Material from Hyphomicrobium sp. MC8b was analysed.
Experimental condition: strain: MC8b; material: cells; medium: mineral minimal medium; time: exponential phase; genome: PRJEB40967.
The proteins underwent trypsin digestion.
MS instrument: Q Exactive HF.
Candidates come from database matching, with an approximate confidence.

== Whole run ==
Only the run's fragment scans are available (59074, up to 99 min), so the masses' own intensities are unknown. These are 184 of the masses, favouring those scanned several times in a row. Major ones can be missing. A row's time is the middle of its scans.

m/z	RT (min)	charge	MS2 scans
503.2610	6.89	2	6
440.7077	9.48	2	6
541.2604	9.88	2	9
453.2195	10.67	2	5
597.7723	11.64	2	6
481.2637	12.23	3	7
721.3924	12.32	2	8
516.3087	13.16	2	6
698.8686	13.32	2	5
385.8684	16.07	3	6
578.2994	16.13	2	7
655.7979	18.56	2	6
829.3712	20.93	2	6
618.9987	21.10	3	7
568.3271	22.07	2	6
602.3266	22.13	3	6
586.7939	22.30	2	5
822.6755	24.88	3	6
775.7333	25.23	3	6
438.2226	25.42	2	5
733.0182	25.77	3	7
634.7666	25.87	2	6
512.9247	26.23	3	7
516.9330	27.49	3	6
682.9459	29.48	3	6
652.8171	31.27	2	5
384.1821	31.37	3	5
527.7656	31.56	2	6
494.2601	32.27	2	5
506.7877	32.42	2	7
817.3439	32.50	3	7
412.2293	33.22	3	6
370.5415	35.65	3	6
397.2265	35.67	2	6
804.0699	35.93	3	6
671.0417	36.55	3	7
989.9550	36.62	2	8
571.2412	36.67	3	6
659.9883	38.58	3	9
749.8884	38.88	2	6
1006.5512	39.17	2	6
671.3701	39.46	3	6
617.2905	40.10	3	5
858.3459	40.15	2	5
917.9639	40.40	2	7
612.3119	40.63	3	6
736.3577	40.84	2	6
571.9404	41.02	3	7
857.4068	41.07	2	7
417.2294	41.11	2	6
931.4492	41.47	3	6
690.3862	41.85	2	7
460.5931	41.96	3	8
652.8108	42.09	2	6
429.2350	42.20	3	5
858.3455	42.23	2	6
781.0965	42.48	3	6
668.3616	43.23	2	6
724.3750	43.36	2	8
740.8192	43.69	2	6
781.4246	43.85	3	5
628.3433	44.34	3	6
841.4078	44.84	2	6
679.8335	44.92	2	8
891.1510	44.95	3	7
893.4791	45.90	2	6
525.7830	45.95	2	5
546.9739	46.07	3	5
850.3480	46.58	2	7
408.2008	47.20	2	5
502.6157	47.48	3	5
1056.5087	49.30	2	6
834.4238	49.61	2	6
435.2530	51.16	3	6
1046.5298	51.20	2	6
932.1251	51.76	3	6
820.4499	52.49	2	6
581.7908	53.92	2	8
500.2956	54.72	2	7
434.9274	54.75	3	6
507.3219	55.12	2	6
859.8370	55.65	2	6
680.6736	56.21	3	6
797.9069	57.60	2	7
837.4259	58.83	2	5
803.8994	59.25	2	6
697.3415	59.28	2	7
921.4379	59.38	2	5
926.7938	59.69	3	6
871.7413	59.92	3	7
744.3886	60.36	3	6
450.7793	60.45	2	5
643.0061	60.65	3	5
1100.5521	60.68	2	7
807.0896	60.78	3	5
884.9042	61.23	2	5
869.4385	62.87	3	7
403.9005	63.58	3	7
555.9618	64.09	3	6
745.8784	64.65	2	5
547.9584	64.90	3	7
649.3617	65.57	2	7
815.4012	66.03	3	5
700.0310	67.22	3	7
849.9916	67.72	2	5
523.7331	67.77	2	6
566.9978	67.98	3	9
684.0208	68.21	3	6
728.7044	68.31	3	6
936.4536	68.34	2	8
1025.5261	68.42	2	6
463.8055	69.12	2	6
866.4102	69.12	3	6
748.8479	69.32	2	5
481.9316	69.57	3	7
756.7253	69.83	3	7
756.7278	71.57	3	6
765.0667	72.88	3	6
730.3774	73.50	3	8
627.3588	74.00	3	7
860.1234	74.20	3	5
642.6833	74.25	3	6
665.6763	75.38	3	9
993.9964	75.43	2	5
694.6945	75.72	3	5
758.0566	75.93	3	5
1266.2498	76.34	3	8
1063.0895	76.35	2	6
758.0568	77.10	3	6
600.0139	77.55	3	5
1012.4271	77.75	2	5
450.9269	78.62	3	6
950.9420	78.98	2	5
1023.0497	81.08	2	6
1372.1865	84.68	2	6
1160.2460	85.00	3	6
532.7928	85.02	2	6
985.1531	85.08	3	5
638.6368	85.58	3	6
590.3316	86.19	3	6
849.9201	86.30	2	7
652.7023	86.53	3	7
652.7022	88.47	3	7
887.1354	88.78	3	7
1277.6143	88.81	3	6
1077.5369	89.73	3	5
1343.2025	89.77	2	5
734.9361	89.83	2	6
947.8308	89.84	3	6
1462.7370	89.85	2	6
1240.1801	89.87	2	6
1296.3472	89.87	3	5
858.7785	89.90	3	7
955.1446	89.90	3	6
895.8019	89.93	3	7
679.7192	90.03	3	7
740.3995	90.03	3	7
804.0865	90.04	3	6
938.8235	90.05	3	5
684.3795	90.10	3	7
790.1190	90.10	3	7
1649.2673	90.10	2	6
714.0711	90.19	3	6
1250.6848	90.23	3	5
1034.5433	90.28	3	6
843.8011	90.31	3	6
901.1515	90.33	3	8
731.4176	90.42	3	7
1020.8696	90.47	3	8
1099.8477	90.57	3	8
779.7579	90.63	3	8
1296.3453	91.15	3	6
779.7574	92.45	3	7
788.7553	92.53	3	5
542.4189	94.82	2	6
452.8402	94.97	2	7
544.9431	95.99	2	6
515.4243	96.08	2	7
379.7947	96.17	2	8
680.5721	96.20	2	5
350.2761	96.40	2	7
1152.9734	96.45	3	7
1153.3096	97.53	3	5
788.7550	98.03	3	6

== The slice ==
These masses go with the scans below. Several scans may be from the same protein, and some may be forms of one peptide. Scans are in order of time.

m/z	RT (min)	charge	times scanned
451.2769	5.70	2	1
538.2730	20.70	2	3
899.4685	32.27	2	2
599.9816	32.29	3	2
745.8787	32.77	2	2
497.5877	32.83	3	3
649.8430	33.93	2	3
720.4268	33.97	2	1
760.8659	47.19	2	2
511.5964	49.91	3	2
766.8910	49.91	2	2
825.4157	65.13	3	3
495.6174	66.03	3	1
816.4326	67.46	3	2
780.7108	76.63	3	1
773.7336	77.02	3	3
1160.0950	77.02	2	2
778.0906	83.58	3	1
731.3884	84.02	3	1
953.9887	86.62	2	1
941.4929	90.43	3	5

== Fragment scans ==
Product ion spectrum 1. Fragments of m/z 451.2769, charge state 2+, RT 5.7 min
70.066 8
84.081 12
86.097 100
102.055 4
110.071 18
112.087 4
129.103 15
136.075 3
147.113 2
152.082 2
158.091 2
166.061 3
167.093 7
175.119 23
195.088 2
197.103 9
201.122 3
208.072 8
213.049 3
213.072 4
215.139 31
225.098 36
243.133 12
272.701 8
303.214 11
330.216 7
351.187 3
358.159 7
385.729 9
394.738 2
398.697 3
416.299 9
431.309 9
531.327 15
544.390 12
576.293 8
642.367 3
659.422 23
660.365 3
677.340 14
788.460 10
Candidate peptides:
  LEDLKRK (95%)
Peak annotations:
147.113 y1
303.214 y2
431.309 y3
544.390 y4
272.701 y4++
659.422 y5
330.216 y5++
788.460 y6
394.738 y6++
243.133 b2
358.159 b3
129.103 y1-H2O
385.729 y6-H2O++
215.139 a2
84.081 immonium K-NH3
86.097 immonium L/I
102.055 immonium E
112.087 immonium R-NH3

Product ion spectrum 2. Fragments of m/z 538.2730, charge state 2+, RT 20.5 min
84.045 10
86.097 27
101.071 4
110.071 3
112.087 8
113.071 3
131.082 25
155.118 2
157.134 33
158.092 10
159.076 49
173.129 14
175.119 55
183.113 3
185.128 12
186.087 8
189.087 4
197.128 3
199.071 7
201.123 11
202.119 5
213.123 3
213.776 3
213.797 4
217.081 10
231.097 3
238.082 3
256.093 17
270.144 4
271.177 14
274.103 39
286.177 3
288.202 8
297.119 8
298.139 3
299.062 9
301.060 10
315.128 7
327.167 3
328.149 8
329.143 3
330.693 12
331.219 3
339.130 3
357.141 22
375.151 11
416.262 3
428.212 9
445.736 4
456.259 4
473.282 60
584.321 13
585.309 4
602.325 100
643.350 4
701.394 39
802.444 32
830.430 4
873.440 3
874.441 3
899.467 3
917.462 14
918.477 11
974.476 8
Candidate peptides:
  TGDTVEGQIR (99%)
Peak annotations:
175.119 y1
288.202 y2
416.262 y3
473.282 y4
602.325 y5
701.394 y6
802.444 y7
917.462 y8
159.076 b2
274.103 b3
375.151 b4
158.092 y1-NH3
271.177 y2-NH3
456.259 y4-NH3
584.321 y5-H2O
256.093 b3-H2O
357.141 b4-H2O
131.082 a2
173.129 internal TV-CO
183.113 internal TV-H2O
186.087 internal GQ
189.087 internal DT-CO
199.071 internal DT-H2O
201.123 internal TV
217.081 internal DT
297.119 internal EGQ-H2O
315.128 internal EGQ
428.212 internal EGQI
84.045 immonium E-H2O
86.097 immonium L/I
101.071 immonium Q
112.087 immonium R-NH3

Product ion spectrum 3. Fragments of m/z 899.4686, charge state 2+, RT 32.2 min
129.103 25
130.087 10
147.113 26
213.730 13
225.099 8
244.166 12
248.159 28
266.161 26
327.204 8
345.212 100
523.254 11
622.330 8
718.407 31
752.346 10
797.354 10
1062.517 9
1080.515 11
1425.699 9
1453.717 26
Candidate peptides:
  HKSHFDNLTPLYPTK (90%)
Peak annotations:
147.113 y1
248.159 y2
345.212 y3
718.407 y6
266.161 b2
752.346 b6
1080.515 b9
1453.717 b12
129.103 y1-H2O
130.087 y1-NH3
327.204 y3-H2O
1062.517 b9-H2O
225.099 internal SH

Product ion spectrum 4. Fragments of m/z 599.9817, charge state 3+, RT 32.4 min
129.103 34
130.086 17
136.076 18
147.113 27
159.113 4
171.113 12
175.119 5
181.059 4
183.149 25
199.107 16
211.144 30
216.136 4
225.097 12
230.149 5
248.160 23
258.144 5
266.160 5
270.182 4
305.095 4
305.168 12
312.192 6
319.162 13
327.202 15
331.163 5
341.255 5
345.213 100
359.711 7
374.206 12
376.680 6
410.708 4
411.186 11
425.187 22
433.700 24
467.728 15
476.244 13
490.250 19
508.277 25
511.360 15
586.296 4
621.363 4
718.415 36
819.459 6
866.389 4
The same neutral mass as scan 3, in a different charge state and at about the same time. Recurring here: scan 3's b2, y1, y2, y3 and y6.
Candidate peptides:
  HKSHFDNLTPLYPTK (99%)
Peak annotations:
147.113 y1
248.160 y2
345.213 y3
508.277 y4
621.363 y5
718.415 y6
359.711 y6++
819.459 y7
266.160 b2
490.250 b4
319.162 b5++
376.680 b6++
866.389 b7
433.700 b7++
129.103 y1-H2O
130.086 y1-NH3
230.149 y2-H2O
327.202 y3-H2O
425.187 b7-NH3++
171.113 internal TP-CO
183.149 internal PL-CO
199.107 internal TP
211.144 internal PL
216.136 internal KS
225.097 internal SH
312.192 internal LTP
374.206 internal PLY
136.076 immonium Y

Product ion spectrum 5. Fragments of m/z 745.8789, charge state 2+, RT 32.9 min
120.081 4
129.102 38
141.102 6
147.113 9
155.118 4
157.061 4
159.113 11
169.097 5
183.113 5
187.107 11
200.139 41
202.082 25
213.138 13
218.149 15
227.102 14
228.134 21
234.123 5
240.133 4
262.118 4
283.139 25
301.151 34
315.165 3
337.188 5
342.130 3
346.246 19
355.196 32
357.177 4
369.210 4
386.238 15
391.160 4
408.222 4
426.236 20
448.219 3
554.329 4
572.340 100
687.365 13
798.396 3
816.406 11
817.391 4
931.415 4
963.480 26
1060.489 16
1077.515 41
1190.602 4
Candidate peptides:
  VSNINFEDPEKAK (99%)
Peak annotations:
147.113 y1
218.149 y2
346.246 y3
572.340 y5
687.365 y6
816.406 y7
963.480 y8
1077.515 y9
1190.602 y10
187.107 b2
301.151 b3
129.102 y1-H2O
200.139 y2-H2O
554.329 y5-H2O
798.396 y7-H2O
1060.489 y9-NH3
169.097 b2-H2O
283.139 b3-H2O
159.113 a2
202.082 internal SN
227.102 internal PE
228.134 internal NI
234.123 internal NF-CO
262.118 internal NF
315.165 internal SNI
337.188 internal PEK-H2O
342.130 internal EDP
355.196 internal PEK
391.160 internal NFE
426.236 internal PEKA
120.081 immonium F

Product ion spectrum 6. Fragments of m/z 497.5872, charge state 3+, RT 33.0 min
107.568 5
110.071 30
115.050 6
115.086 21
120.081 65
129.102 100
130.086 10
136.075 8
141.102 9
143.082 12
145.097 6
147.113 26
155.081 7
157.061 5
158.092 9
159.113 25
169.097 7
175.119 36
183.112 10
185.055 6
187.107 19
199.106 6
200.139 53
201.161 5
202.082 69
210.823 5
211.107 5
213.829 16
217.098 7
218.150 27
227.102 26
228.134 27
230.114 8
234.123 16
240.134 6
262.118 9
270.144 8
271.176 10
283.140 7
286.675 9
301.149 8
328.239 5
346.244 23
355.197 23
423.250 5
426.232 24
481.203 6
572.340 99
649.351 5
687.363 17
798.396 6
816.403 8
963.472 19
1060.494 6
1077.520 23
Same neutral mass as scan 5, at another charge and at about the same time. Shared peaks include scan 5's y1, y2, y3, y5, y6, y7, y8 and y9.
Candidate peptides:
  VSNINFEDPEKAK (99%)
Peak annotations:
147.113 y1
218.150 y2
346.244 y3
572.340 y5
286.675 y5++
687.363 y6
816.403 y7
963.472 y8
1077.520 y9
187.107 b2
301.149 b3
129.102 y1-H2O
130.086 y1-NH3
200.139 y2-H2O
798.396 y7-H2O
1060.494 y9-NH3
169.097 b2-H2O
283.140 b3-H2O
159.113 a2
355.197 internal PEK
426.232 internal PEKA
120.081 immonium F

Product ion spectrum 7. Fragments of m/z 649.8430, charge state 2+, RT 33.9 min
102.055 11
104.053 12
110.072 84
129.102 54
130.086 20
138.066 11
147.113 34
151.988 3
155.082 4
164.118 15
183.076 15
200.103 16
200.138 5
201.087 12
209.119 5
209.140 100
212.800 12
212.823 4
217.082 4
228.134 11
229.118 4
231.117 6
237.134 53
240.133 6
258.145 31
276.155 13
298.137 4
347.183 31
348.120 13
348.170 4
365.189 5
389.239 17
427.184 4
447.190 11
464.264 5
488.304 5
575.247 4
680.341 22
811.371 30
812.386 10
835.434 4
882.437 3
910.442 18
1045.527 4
Candidate peptides:
  HVQVSEMVIEK (99%)
Peak annotations:
147.113 y1
276.155 y2
389.239 y3
488.304 y4
835.434 y7
237.134 b2
365.189 b3
464.264 b4
680.341 b6
811.371 b7
910.442 b8
129.102 y1-H2O
130.086 y1-NH3
258.145 y2-H2O
1045.527 y9-NH3
347.183 b3-H2O
348.170 b3-NH3
209.140 a2
200.138 internal VQ-CO
217.082 internal SE
228.134 internal VQ
231.117 internal MV
348.120 internal SEM
447.190 internal VSEM
102.055 immonium E
104.053 immonium M
110.072 immonium H

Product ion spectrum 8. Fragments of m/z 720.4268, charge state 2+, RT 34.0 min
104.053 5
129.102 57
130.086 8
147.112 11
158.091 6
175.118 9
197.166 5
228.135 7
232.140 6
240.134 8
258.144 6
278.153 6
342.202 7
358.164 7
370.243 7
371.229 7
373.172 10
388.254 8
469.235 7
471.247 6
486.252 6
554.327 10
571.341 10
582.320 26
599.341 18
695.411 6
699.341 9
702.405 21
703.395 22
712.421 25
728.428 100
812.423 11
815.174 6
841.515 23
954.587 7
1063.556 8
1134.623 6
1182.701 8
Candidate peptides: none found

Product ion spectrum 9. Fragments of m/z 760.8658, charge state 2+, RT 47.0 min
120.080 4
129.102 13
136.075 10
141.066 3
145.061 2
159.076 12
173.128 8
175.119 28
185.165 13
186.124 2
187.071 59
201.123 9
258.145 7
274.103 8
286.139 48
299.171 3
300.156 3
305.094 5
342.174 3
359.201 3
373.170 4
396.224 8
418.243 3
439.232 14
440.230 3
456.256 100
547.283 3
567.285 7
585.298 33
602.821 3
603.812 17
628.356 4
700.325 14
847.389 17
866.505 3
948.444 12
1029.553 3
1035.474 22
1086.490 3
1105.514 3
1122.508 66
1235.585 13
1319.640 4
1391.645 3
Candidate peptides:
  GEVISSTFDEPPSR (99%)
Peak annotations:
175.119 y1
359.201 y3
456.256 y4
585.298 y5
700.325 y6
847.389 y7
948.444 y8
1035.474 y9
1122.508 y10
1235.585 y11
187.071 b2
286.139 b3
342.174 y3-NH3
439.232 y4-NH3
567.285 y5-H2O
159.076 a2
258.145 a3
173.128 internal IS-CO
201.123 internal IS
120.080 immonium F

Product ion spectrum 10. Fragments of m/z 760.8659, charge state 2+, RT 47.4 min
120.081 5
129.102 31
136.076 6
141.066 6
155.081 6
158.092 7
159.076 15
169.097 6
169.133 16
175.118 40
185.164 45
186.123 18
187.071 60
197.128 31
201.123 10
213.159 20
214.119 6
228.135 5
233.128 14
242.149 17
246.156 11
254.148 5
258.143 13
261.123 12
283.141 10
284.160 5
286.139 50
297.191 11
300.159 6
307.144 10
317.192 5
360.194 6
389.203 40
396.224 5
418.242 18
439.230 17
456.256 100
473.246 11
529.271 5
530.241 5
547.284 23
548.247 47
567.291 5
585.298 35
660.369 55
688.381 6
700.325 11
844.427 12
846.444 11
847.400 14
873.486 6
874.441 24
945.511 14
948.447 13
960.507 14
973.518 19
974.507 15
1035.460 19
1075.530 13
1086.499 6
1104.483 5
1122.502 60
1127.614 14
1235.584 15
Same precursor as scan 9 and at about the same time. Recurring here: that scan's y4, y5, y6, y7, y8, y9, y10 and y11.
Candidate peptides:
  GEVISSTFDEPPSR (99%)
Peak annotations:
175.118 y1
456.256 y4
585.298 y5
700.325 y6
847.400 y7
948.447 y8
1035.460 y9
1122.502 y10
1235.584 y11
187.071 b2
286.139 b3
158.092 y1-NH3
439.230 y4-NH3
567.291 y5-H2O
1104.483 y10-H2O
159.076 a2
258.143 a3
185.164 internal VI-CO
201.123 internal IS
213.159 internal VI
389.203 internal ISST
120.081 immonium F

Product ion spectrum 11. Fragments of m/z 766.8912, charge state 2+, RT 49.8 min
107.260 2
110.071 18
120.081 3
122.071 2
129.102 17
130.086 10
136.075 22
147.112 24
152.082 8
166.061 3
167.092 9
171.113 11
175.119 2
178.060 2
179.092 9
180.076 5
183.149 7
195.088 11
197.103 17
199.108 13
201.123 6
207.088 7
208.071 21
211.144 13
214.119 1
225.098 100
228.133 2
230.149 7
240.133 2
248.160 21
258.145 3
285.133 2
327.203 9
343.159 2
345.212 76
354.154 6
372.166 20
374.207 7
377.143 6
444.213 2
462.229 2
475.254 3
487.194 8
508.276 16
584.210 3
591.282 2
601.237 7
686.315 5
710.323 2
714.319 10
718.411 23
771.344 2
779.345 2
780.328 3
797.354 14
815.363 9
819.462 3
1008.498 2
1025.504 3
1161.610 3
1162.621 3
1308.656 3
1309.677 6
Compared with scan 3, the neutral mass is about 265.15 Da lighter. Recurring here: that scan's y1, y2, y3 and y6. Moved by the same mass: that scan's b6 to 487.194 (b4 here), b9 to 815.363 (b7 here).
Candidate peptides:
  SHFDNLTPLYPTK (99%)
Peak annotations:
147.112 y1
248.160 y2
345.212 y3
508.276 y4
718.411 y6
819.462 y7
1161.610 y10
225.098 b2
372.166 b3
487.194 b4
601.237 b5
714.319 b6
815.363 b7
1025.504 b9
129.102 y1-H2O
130.086 y1-NH3
230.149 y2-H2O
327.203 y3-H2O
207.088 b2-H2O
354.154 b3-H2O
584.210 b5-NH3
797.354 b7-H2O
197.103 a2
171.113 internal TP-CO
183.149 internal PL-CO
199.108 internal TP
211.144 internal PL
228.133 internal NL
285.133 internal HF
343.159 internal DNL
374.207 internal PLY
377.143 internal FDN
475.254 internal TPLY
110.071 immonium H
120.081 immonium F
136.075 immonium Y
1162.621 y10 M+1

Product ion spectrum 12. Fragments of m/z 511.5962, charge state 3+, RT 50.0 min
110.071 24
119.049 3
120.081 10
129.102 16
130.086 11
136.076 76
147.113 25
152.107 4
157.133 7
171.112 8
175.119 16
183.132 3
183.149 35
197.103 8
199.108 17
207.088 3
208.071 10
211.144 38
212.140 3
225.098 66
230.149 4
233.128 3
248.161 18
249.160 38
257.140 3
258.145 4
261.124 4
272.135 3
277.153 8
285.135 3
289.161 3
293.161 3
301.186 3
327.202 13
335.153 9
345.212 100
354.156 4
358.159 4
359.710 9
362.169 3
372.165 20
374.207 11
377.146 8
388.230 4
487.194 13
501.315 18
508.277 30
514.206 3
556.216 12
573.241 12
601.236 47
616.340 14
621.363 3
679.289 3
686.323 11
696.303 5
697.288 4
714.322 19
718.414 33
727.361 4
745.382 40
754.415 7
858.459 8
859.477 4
The same neutral mass as scan 11, at another charge and at about the same time. The peaks in common include that scan's b4, b5, b6, y1, y2, y3, y4 and y6.
Candidate peptides:
  SHFDNLTPLYPTK (99%)
Peak annotations:
147.113 y1
248.161 y2
345.212 y3
508.277 y4
621.363 y5
718.414 y6
359.710 y6++
225.098 b2
372.165 b3
487.194 b4
601.236 b5
714.322 b6
129.102 y1-H2O
130.086 y1-NH3
230.149 y2-H2O
327.202 y3-H2O
207.088 b2-H2O
354.156 b3-H2O
696.303 b6-H2O
697.288 b6-NH3
197.103 a2
573.241 a5
686.323 a6
171.112 internal TP-CO
183.149 internal PL-CO
199.108 internal TP
211.144 internal PL
233.128 internal YP-CO
249.160 internal LY-CO
257.140 internal HF-CO
261.124 internal YP
277.153 internal LY
285.135 internal HF
362.169 internal YPT
374.207 internal PLY
377.146 internal FDN
514.206 internal HFDN
110.071 immonium H
120.081 immonium F
136.076 immonium Y

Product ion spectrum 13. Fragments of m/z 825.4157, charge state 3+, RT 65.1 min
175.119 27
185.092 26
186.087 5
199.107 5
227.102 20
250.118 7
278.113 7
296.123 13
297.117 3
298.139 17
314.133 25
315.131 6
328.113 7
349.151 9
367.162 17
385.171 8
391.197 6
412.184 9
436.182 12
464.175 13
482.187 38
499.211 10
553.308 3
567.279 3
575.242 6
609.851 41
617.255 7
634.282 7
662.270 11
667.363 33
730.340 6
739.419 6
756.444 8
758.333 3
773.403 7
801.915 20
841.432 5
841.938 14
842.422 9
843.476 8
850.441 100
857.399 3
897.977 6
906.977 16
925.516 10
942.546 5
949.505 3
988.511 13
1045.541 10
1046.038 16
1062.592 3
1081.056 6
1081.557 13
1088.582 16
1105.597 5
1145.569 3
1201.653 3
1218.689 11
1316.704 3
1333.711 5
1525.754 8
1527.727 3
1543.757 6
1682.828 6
Candidate peptides:
  SPEANYLPGPDDIYVSPSQIRR (99%)
Peak annotations:
175.119 y1
756.444 y6
843.476 y7
942.546 y8
1105.597 y9
553.308 y9++
1218.689 y10
609.851 y10++
1333.711 y11
667.363 y11++
773.403 y13++
801.915 y14++
850.441 y15++
906.977 y16++
988.511 y17++
1045.541 y18++
1081.056 y19++
1145.569 y20++
185.092 b2
314.133 b3
385.171 b4
499.211 b5
662.270 b6
739.419 y6-NH3
925.516 y8-NH3
1088.582 y9-NH3
1201.653 y10-NH3
1316.704 y11-NH3
1682.828 y15-NH3
841.432 y15-H2O++
841.938 y15-NH3++
897.977 y16-H2O++
296.123 b3-H2O
367.162 b4-H2O
482.187 b5-NH3
758.333 b7-NH3
634.282 a6
186.087 internal AN
199.107 internal PE-CO
227.102 internal PE
250.118 internal NY-CO
278.113 internal NY
297.117 internal EAN-H2O
298.139 internal PEA
315.131 internal EAN
328.113 internal PDD
349.151 internal ANY
391.197 internal NYL
412.184 internal PEAN
575.242 internal PEANY
1046.038 y18++ M+1
1081.557 y19++ M+1

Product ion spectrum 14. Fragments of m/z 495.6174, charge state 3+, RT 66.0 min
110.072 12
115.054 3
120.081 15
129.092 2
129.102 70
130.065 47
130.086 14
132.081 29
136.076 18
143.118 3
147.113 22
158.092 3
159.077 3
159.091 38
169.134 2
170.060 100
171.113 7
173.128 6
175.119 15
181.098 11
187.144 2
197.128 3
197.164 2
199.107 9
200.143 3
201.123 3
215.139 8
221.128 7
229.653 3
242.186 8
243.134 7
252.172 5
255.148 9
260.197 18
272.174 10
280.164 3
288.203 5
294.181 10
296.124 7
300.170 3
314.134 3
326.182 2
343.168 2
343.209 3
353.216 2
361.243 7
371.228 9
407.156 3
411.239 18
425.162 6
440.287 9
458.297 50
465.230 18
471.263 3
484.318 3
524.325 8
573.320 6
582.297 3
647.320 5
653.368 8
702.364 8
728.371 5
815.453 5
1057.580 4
Candidate peptides:
  WLKLEIEDPTIK (99%)
Peak annotations:
147.113 y1
260.197 y2
361.243 y3
458.297 y4
229.653 y4++
573.320 y5
702.364 y6
815.453 y7
1057.580 y9
300.170 b2
129.102 y1-H2O
130.086 y1-NH3
242.186 y2-H2O
440.287 y4-H2O
343.168 y6-NH3++
411.239 b3-NH3
524.325 b4-NH3
653.368 b5-NH3
272.174 a2
296.124 internal DPT-H2O
314.134 internal DPT
353.216 internal KLE-H2O
371.228 internal KLE
159.091 immonium W

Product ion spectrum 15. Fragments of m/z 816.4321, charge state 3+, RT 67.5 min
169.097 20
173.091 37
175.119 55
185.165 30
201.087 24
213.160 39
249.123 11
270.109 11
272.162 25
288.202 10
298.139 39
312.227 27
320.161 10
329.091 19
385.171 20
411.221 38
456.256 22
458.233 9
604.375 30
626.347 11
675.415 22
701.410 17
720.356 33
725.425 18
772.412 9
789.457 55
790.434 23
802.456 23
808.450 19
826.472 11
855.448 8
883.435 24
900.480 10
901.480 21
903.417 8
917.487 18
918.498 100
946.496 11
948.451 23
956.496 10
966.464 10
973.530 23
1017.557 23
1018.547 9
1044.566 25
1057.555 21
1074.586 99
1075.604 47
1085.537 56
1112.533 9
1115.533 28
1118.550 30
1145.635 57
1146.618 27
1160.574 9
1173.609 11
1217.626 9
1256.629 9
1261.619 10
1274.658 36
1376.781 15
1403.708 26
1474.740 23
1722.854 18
Candidate peptides:
  KSPAELVTFAEEAGVENASTLRK (99%)
Peak annotations:
604.375 y5
675.415 y6
789.457 y7
918.498 y8
1017.557 y9
1074.586 y10
1145.635 y11
1274.658 y12
1403.708 y13
1474.740 y14
1722.854 y16
626.347 b6
725.425 b7
826.472 b8
973.530 b9
1044.566 b10
1173.609 b11
900.480 y8-H2O
901.480 y8-NH3
1057.555 y10-NH3
808.450 b8-H2O
956.496 b9-NH3
169.097 internal PA
173.091 internal AE-CO
185.165 internal LV-CO
201.087 internal AE
213.160 internal LV
249.123 internal TF
298.139 internal PAE
320.161 internal TFA
385.171 internal SPAE
411.221 internal PAEL

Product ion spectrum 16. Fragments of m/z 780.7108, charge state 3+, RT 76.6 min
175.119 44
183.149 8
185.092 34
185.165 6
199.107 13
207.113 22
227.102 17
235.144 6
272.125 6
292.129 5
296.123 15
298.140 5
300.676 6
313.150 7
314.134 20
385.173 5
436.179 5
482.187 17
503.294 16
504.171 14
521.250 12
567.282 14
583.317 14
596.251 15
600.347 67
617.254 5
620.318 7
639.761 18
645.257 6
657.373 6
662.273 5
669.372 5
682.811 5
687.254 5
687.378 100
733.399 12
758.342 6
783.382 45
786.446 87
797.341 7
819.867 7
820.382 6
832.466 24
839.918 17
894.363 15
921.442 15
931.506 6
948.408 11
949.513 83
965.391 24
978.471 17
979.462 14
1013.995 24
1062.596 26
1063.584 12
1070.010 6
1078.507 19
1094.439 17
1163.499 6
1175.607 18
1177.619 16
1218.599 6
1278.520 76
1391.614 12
Against scan 13, this peptide measures about 134.11 Da lighter. Shared peaks include scan 13's b2, b3, b4, b6 and y1. Moved by the same mass, divided by the ion's charge: scan 13's y15++ to 783.382 (y14++ here), y16++ to 839.918 (y15++ here), y17++ to 921.442 (y16++ here), y18++ to 978.471 (y17++ here), y19++ to 1013.995 (y18++ here).
Candidate peptides:
  SPEANYLPGPDDIYVSPSQIR, carrying a sodium ion in place of a proton (+21.982 Da) at an undetermined site (90%)
Peak annotations:
175.119 y1
503.294 y4
600.347 y5
300.676 y5++
687.378 y6
786.446 y7
949.513 y8
1062.596 y9
1177.619 y10
783.382 y14++
839.918 y15++
921.442 y16++
978.471 y17++
1013.995 y18++
1078.507 y19++
185.092 b2
314.134 b3
385.173 b4
662.273 b6
1163.499 b11
1278.520 b12
1391.614 b13
583.317 y5-NH3
669.372 y6-H2O
931.506 y8-H2O
1070.010 y19-NH3++
296.123 b3-H2O
482.187 b5-NH3
645.257 b6-NH3
758.342 b7-NH3
199.107 internal PE-CO
227.102 internal PE
272.125 internal SPS
298.140 internal PEA
313.150 internal PSQ
504.171 internal PGPD(+21.98)D
617.254 internal PGPD(+21.98)DI

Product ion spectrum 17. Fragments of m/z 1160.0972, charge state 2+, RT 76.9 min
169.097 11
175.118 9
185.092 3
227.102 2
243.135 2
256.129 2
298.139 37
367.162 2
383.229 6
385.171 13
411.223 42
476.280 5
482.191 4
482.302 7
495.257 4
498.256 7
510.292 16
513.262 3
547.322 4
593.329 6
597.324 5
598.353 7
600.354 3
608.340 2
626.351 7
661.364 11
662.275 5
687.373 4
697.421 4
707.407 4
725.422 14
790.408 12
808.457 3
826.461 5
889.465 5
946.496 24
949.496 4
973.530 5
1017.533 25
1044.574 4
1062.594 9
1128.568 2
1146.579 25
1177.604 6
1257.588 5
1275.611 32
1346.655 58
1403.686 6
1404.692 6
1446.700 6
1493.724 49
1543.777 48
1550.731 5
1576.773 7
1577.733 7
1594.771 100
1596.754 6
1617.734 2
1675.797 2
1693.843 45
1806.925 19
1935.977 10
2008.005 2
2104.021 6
Compared with scan 15, the neutral mass is about 128.09 Da lighter. The peaks in common include that scan's b6, b7, b8, b9 and b10. Shifted by that mass: that scan's y5 to 476.280 (y4 here), y6 to 547.322 (y5 here), y7 to 661.364 (y6 here), y8 to 790.408 (y7 here), y9 to 889.465 (y8 here).
Candidate peptides:
  KSPAELVTFAEEAGVENASTLR (99%)
Peak annotations:
175.118 y1
476.280 y4
547.322 y5
661.364 y6
790.408 y7
889.465 y8
946.496 y9
1017.533 y10
1146.579 y11
1275.611 y12
1346.655 y13
1493.724 y14
1594.771 y15
1693.843 y16
1806.925 y17
1935.977 y18
2104.021 y20
513.262 b5
626.351 b6
725.422 b7
826.461 b8
973.530 b9
1044.574 b10
1128.568 y11-H2O
1257.588 y12-H2O
1576.773 y15-H2O
1577.733 y15-NH3
1675.797 y16-H2O
495.257 b5-H2O
608.340 b6-H2O
707.407 b7-H2O
808.457 b8-H2O
598.353 a6
697.421 a7
169.097 internal PA
243.135 internal EL
256.129 internal SPA
298.139 internal PAE
411.223 internal PAEL
510.292 internal PAELV
Another precursor seems to contribute: SPEANYLPGPDDIYVSPSQIR/2 at m/z 1159.57, with b2 185.092, b4 385.171, b6 662.275, y9 1062.594, y14 1543.777

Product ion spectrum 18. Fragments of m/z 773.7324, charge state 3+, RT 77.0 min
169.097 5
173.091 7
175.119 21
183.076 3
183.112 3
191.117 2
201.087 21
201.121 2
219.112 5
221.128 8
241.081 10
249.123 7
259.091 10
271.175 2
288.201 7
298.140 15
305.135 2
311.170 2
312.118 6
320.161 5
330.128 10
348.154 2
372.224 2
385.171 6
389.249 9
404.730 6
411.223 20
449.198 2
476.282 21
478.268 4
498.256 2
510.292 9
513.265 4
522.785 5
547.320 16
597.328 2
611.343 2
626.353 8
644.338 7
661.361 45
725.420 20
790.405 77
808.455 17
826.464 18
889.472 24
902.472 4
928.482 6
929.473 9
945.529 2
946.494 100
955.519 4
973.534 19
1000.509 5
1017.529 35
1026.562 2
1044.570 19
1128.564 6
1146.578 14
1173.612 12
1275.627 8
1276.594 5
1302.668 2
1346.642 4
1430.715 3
The same neutral mass as scan 17, in a different charge state and at about the same time. Shared peaks include that scan's y6, y7, y8, y9, y10, y11, y12 and y13.
Candidate peptides:
  KSPAELVTFAEEAGVENASTLR (99%)
Peak annotations:
175.119 y1
288.201 y2
389.249 y3
476.282 y4
547.320 y5
661.361 y6
790.405 y7
889.472 y8
946.494 y9
1017.529 y10
1146.578 y11
1275.627 y12
1346.642 y13
513.265 b5
626.353 b6
725.420 b7
826.464 b8
973.534 b9
1044.570 b10
522.785 b10++
1173.612 b11
1430.715 b14
271.175 y2-NH3
372.224 y3-NH3
644.338 y6-NH3
928.482 y9-H2O
929.473 y9-NH3
1000.509 y10-NH3
1128.564 y11-H2O
808.455 b8-H2O
404.730 b8-H2O++
955.519 b9-H2O
478.268 b9-H2O++
1026.562 b10-H2O
169.097 internal PA
173.091 internal AE-CO
183.076 internal AE-H2O
183.112 internal VT-H2O
191.117 internal FA-CO
201.087 internal AE
201.121 internal VT
219.112 internal FA
221.128 internal TF-CO
241.081 internal EE-H2O
249.123 internal TF
259.091 internal EE
298.140 internal PAE
312.118 internal AEE-H2O
320.161 internal TFA
330.128 internal AEE
348.154 internal FAE
385.171 internal SPAE
411.223 internal PAEL
510.292 internal PAELV
611.343 internal PAELVT

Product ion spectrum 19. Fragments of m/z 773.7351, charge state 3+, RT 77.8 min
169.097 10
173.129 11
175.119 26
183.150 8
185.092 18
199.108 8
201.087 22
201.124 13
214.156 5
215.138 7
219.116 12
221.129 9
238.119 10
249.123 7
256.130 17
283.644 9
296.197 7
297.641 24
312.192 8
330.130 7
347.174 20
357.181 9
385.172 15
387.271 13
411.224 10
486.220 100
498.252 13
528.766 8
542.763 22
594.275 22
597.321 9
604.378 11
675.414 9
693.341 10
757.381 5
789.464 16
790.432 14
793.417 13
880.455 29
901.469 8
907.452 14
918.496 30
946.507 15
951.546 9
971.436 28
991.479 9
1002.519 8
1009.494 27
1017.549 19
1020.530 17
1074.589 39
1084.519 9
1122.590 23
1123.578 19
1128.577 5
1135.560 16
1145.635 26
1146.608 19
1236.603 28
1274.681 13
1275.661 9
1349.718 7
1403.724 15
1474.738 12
Against scan 15, this peptide measures about 128.09 Da lighter. Shared peaks include that scan's y7, y8, y9, y10, y11, y12, y13 and y14. Shifted by that mass: scan 15's b6 to 498.252 (b5 here), b7 to 597.321 (b6 here).
Candidate peptides:
  SPAELVTFAEEAGVENASTLRK (99%)
Peak annotations:
604.378 y5
675.414 y6
789.464 y7
918.496 y8
1017.549 y9
1074.589 y10
1145.635 y11
1274.681 y12
1403.724 y13
1474.738 y14
185.092 b2
256.130 b3
385.172 b4
498.252 b5
597.321 b6
901.469 y8-NH3
693.341 y13-H2O++
238.119 b3-H2O
330.130 internal AEE
411.224 internal PAEL

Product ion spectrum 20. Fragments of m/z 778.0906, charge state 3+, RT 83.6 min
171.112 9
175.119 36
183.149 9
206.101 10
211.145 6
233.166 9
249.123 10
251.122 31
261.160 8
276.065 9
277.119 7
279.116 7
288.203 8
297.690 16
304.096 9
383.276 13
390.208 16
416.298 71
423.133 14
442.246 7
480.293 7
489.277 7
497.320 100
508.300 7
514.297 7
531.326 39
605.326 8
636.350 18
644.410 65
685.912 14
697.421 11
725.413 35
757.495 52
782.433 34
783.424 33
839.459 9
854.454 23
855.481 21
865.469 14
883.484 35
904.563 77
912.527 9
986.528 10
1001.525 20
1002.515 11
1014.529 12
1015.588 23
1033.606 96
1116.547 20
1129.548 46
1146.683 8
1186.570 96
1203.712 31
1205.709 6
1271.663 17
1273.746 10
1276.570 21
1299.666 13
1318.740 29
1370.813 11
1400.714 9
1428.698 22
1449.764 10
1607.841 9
Candidate peptides:
  RILNPMGTMDGIEFLIDKLR (99%)
Peak annotations:
175.119 y1
288.203 y2
416.298 y3
531.326 y4
644.410 y5
757.495 y6
904.563 y7
1033.606 y8
1146.683 y9
1203.712 y10
1318.740 y11
1607.841 y14
383.276 b3
497.320 b4
297.690 b5++
725.413 b6
782.433 b7
883.484 b8
442.246 b8++
1014.529 b9
1129.548 b10
1186.570 b11
1299.666 b12
1428.698 b13
514.297 y4-NH3
1015.588 y8-H2O
508.300 y8-H2O++
480.293 b4-NH3
865.469 b8-H2O
697.421 a6
986.528 a9
1271.663 a12
171.112 internal GI
233.166 internal FL-CO
249.123 internal EF-CO
261.160 internal FL
277.119 internal EF
304.096 internal MDG

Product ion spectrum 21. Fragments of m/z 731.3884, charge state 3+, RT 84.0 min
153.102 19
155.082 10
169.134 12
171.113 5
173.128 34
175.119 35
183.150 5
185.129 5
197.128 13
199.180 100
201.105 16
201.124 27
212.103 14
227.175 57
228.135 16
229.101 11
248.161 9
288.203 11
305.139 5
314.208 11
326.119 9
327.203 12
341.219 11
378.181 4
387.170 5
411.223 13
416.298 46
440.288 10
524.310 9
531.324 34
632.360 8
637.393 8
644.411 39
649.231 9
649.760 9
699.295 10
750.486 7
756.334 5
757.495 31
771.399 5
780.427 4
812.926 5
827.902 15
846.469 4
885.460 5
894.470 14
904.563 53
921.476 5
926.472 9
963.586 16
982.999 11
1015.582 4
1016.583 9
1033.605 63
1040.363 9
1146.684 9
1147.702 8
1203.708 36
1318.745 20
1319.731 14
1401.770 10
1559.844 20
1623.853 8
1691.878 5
Relative to scan 20, this peptide measures about 140.11 Da lighter. Recurring here: that scan's y4, y5, y6, y7, y8, y9, y10 and y11.
Candidate peptides:
  ILNPMGTM(+15.99)DGIEFLIDKLR (65%)
  ILNPM(+15.99)GTMDGIEFLIDKLR (35%)
Too few site-determining ions to place the modification firmly.
Peak annotations under the best match:
175.119 y1
288.203 y2
416.298 y3
531.324 y4
644.411 y5
757.495 y6
904.563 y7
1033.605 y8
1146.684 y9
1203.708 y10
1318.745 y11
1623.853 y14
926.472 y16++
227.175 b2
341.219 b3
1016.583 y8-NH3
1401.770 y12-CH4SO
1559.844 y14-CH4SO
894.470 y16-CH4SO++
199.180 a2
171.113 internal GI
201.105 internal PM-CO
212.103 internal NP
228.135 internal LN
229.101 internal PM
387.170 internal PMGT
649.231 internal PMGTM(+15.99)D

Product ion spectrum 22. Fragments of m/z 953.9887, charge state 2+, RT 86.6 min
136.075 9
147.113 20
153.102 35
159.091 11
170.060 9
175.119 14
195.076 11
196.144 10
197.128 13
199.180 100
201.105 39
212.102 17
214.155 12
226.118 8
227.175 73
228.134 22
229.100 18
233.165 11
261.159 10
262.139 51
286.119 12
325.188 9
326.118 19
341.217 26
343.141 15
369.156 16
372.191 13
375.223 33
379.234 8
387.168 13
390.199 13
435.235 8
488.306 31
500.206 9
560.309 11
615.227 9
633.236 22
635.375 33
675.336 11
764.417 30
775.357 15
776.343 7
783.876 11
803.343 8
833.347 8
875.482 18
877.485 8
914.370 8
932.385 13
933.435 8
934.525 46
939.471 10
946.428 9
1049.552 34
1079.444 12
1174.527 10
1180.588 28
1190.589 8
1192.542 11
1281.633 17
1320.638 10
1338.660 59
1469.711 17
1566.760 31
Candidate peptides:
  ILNPMGTMDGIEFLIDK (99%)
Peak annotations:
147.113 y1
262.139 y2
375.223 y3
488.306 y4
635.375 y5
764.417 y6
934.525 y8
1049.552 y9
1180.588 y10
1281.633 y11
1338.660 y12
1469.711 y13
1566.760 y14
783.876 y14++
227.175 b2
341.217 b3
1320.638 y12-H2O
199.180 a2
201.105 internal PM-CO
212.102 internal NP
228.134 internal LN
229.100 internal PM
233.165 internal FL-CO
261.159 internal FL
286.119 internal PMG
325.188 internal LNP
343.141 internal NPM
372.191 internal IEF-H2O
387.168 internal PMGT
390.199 internal IEF
633.236 internal PMGTMD

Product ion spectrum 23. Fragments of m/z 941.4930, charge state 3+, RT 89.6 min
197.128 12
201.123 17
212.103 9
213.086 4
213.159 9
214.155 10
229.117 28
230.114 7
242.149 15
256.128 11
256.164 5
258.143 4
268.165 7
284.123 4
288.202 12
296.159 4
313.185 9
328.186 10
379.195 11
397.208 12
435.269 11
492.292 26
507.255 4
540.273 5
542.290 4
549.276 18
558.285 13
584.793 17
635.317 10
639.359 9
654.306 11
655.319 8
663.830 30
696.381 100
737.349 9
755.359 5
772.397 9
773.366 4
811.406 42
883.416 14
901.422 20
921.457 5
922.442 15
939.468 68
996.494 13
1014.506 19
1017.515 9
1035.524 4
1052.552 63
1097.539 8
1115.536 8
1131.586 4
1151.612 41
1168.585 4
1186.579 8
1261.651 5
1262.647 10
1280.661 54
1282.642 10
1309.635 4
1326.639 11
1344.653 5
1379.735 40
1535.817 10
Candidate peptides:
  QLATQETEITATGVVEVLQDGFGFLR (99%)
Peak annotations:
288.202 y2
435.269 y3
492.292 y4
639.359 y5
696.381 y6
811.406 y7
939.468 y8
1052.552 y9
1151.612 y10
1280.661 y11
1379.735 y12
1535.817 y14
242.149 b2
313.185 b3
542.290 b5
901.422 b8
1014.506 b9
1186.579 b11
1344.653 b13
921.457 y8-H2O
922.442 y8-NH3
1035.524 y9-NH3
1262.647 y11-H2O
1017.515 y19-NH3++
1282.642 y24-NH3++
296.159 b3-NH3
397.208 b4-NH3
654.306 b6-NH3
755.359 b7-NH3
883.416 b8-H2O
996.494 b9-H2O
1097.539 b10-H2O
1168.585 b11-H2O
1326.639 b13-H2O
214.155 a2
201.123 internal VE-CO
212.103 internal TQ-H2O
213.159 internal VL
229.117 internal VE
230.114 internal TQ
256.164 internal GVV
258.143 internal TGV
328.186 internal VVE

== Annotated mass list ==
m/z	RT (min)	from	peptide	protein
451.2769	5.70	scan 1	LEDLKRK	rho
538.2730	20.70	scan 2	TGDTVEGQIR	rho
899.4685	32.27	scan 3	HKSHFDNLTPLYPTK	rho
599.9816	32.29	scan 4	HKSHFDNLTPLYPTK	rho
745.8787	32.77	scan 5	VSNINFEDPEKAK	rho
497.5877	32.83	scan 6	VSNINFEDPEKAK	rho
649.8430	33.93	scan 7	HVQVSEMVIEK	rho
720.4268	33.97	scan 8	unknown	-
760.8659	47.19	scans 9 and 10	GEVISSTFDEPPSR	rho
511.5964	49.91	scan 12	SHFDNLTPLYPTK	rho
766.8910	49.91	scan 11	SHFDNLTPLYPTK	rho
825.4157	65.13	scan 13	SPEANYLPGPDDIYVSPSQIRR	rho
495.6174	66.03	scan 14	WLKLEIEDPTIK	rho
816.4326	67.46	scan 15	KSPAELVTFAEEAGVENASTLRK	a variant or close relative of rho
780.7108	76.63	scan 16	SPEANYLPGPDDIYVSPSQIR plus a sodium ion in place of a proton (+21.982 Da), site not determined	rho
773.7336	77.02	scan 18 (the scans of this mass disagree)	KSPAELVTFAEEAGVENASTLR	a variant or close relative of rho
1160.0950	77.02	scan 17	KSPAELVTFAEEAGVENASTLR	a variant or close relative of rho
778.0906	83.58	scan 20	RILNPMGTMDGIEFLIDKLR	a variant or close relative of rho
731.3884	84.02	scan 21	ILNPMGTM(+15.99)DGIEFLIDKLR (site uncertain)	a variant or close relative of rho
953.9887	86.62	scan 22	ILNPMGTMDGIEFLIDK	a variant or close relative of rho
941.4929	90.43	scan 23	QLATQETEITATGVVEVLQDGFGFLR	rho

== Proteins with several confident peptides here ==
- Scans 1, 2, 3, 4, 5, 6, 7, 9, 10, 11, 12, 13, 14, 15, 16, 17, 18, 19, 20, 21, 22 and 23: 17 peptides of Transcription termination factor Rho (rho, N0BBI6, Hyphomicrobium denitrificans) or of its close relatives.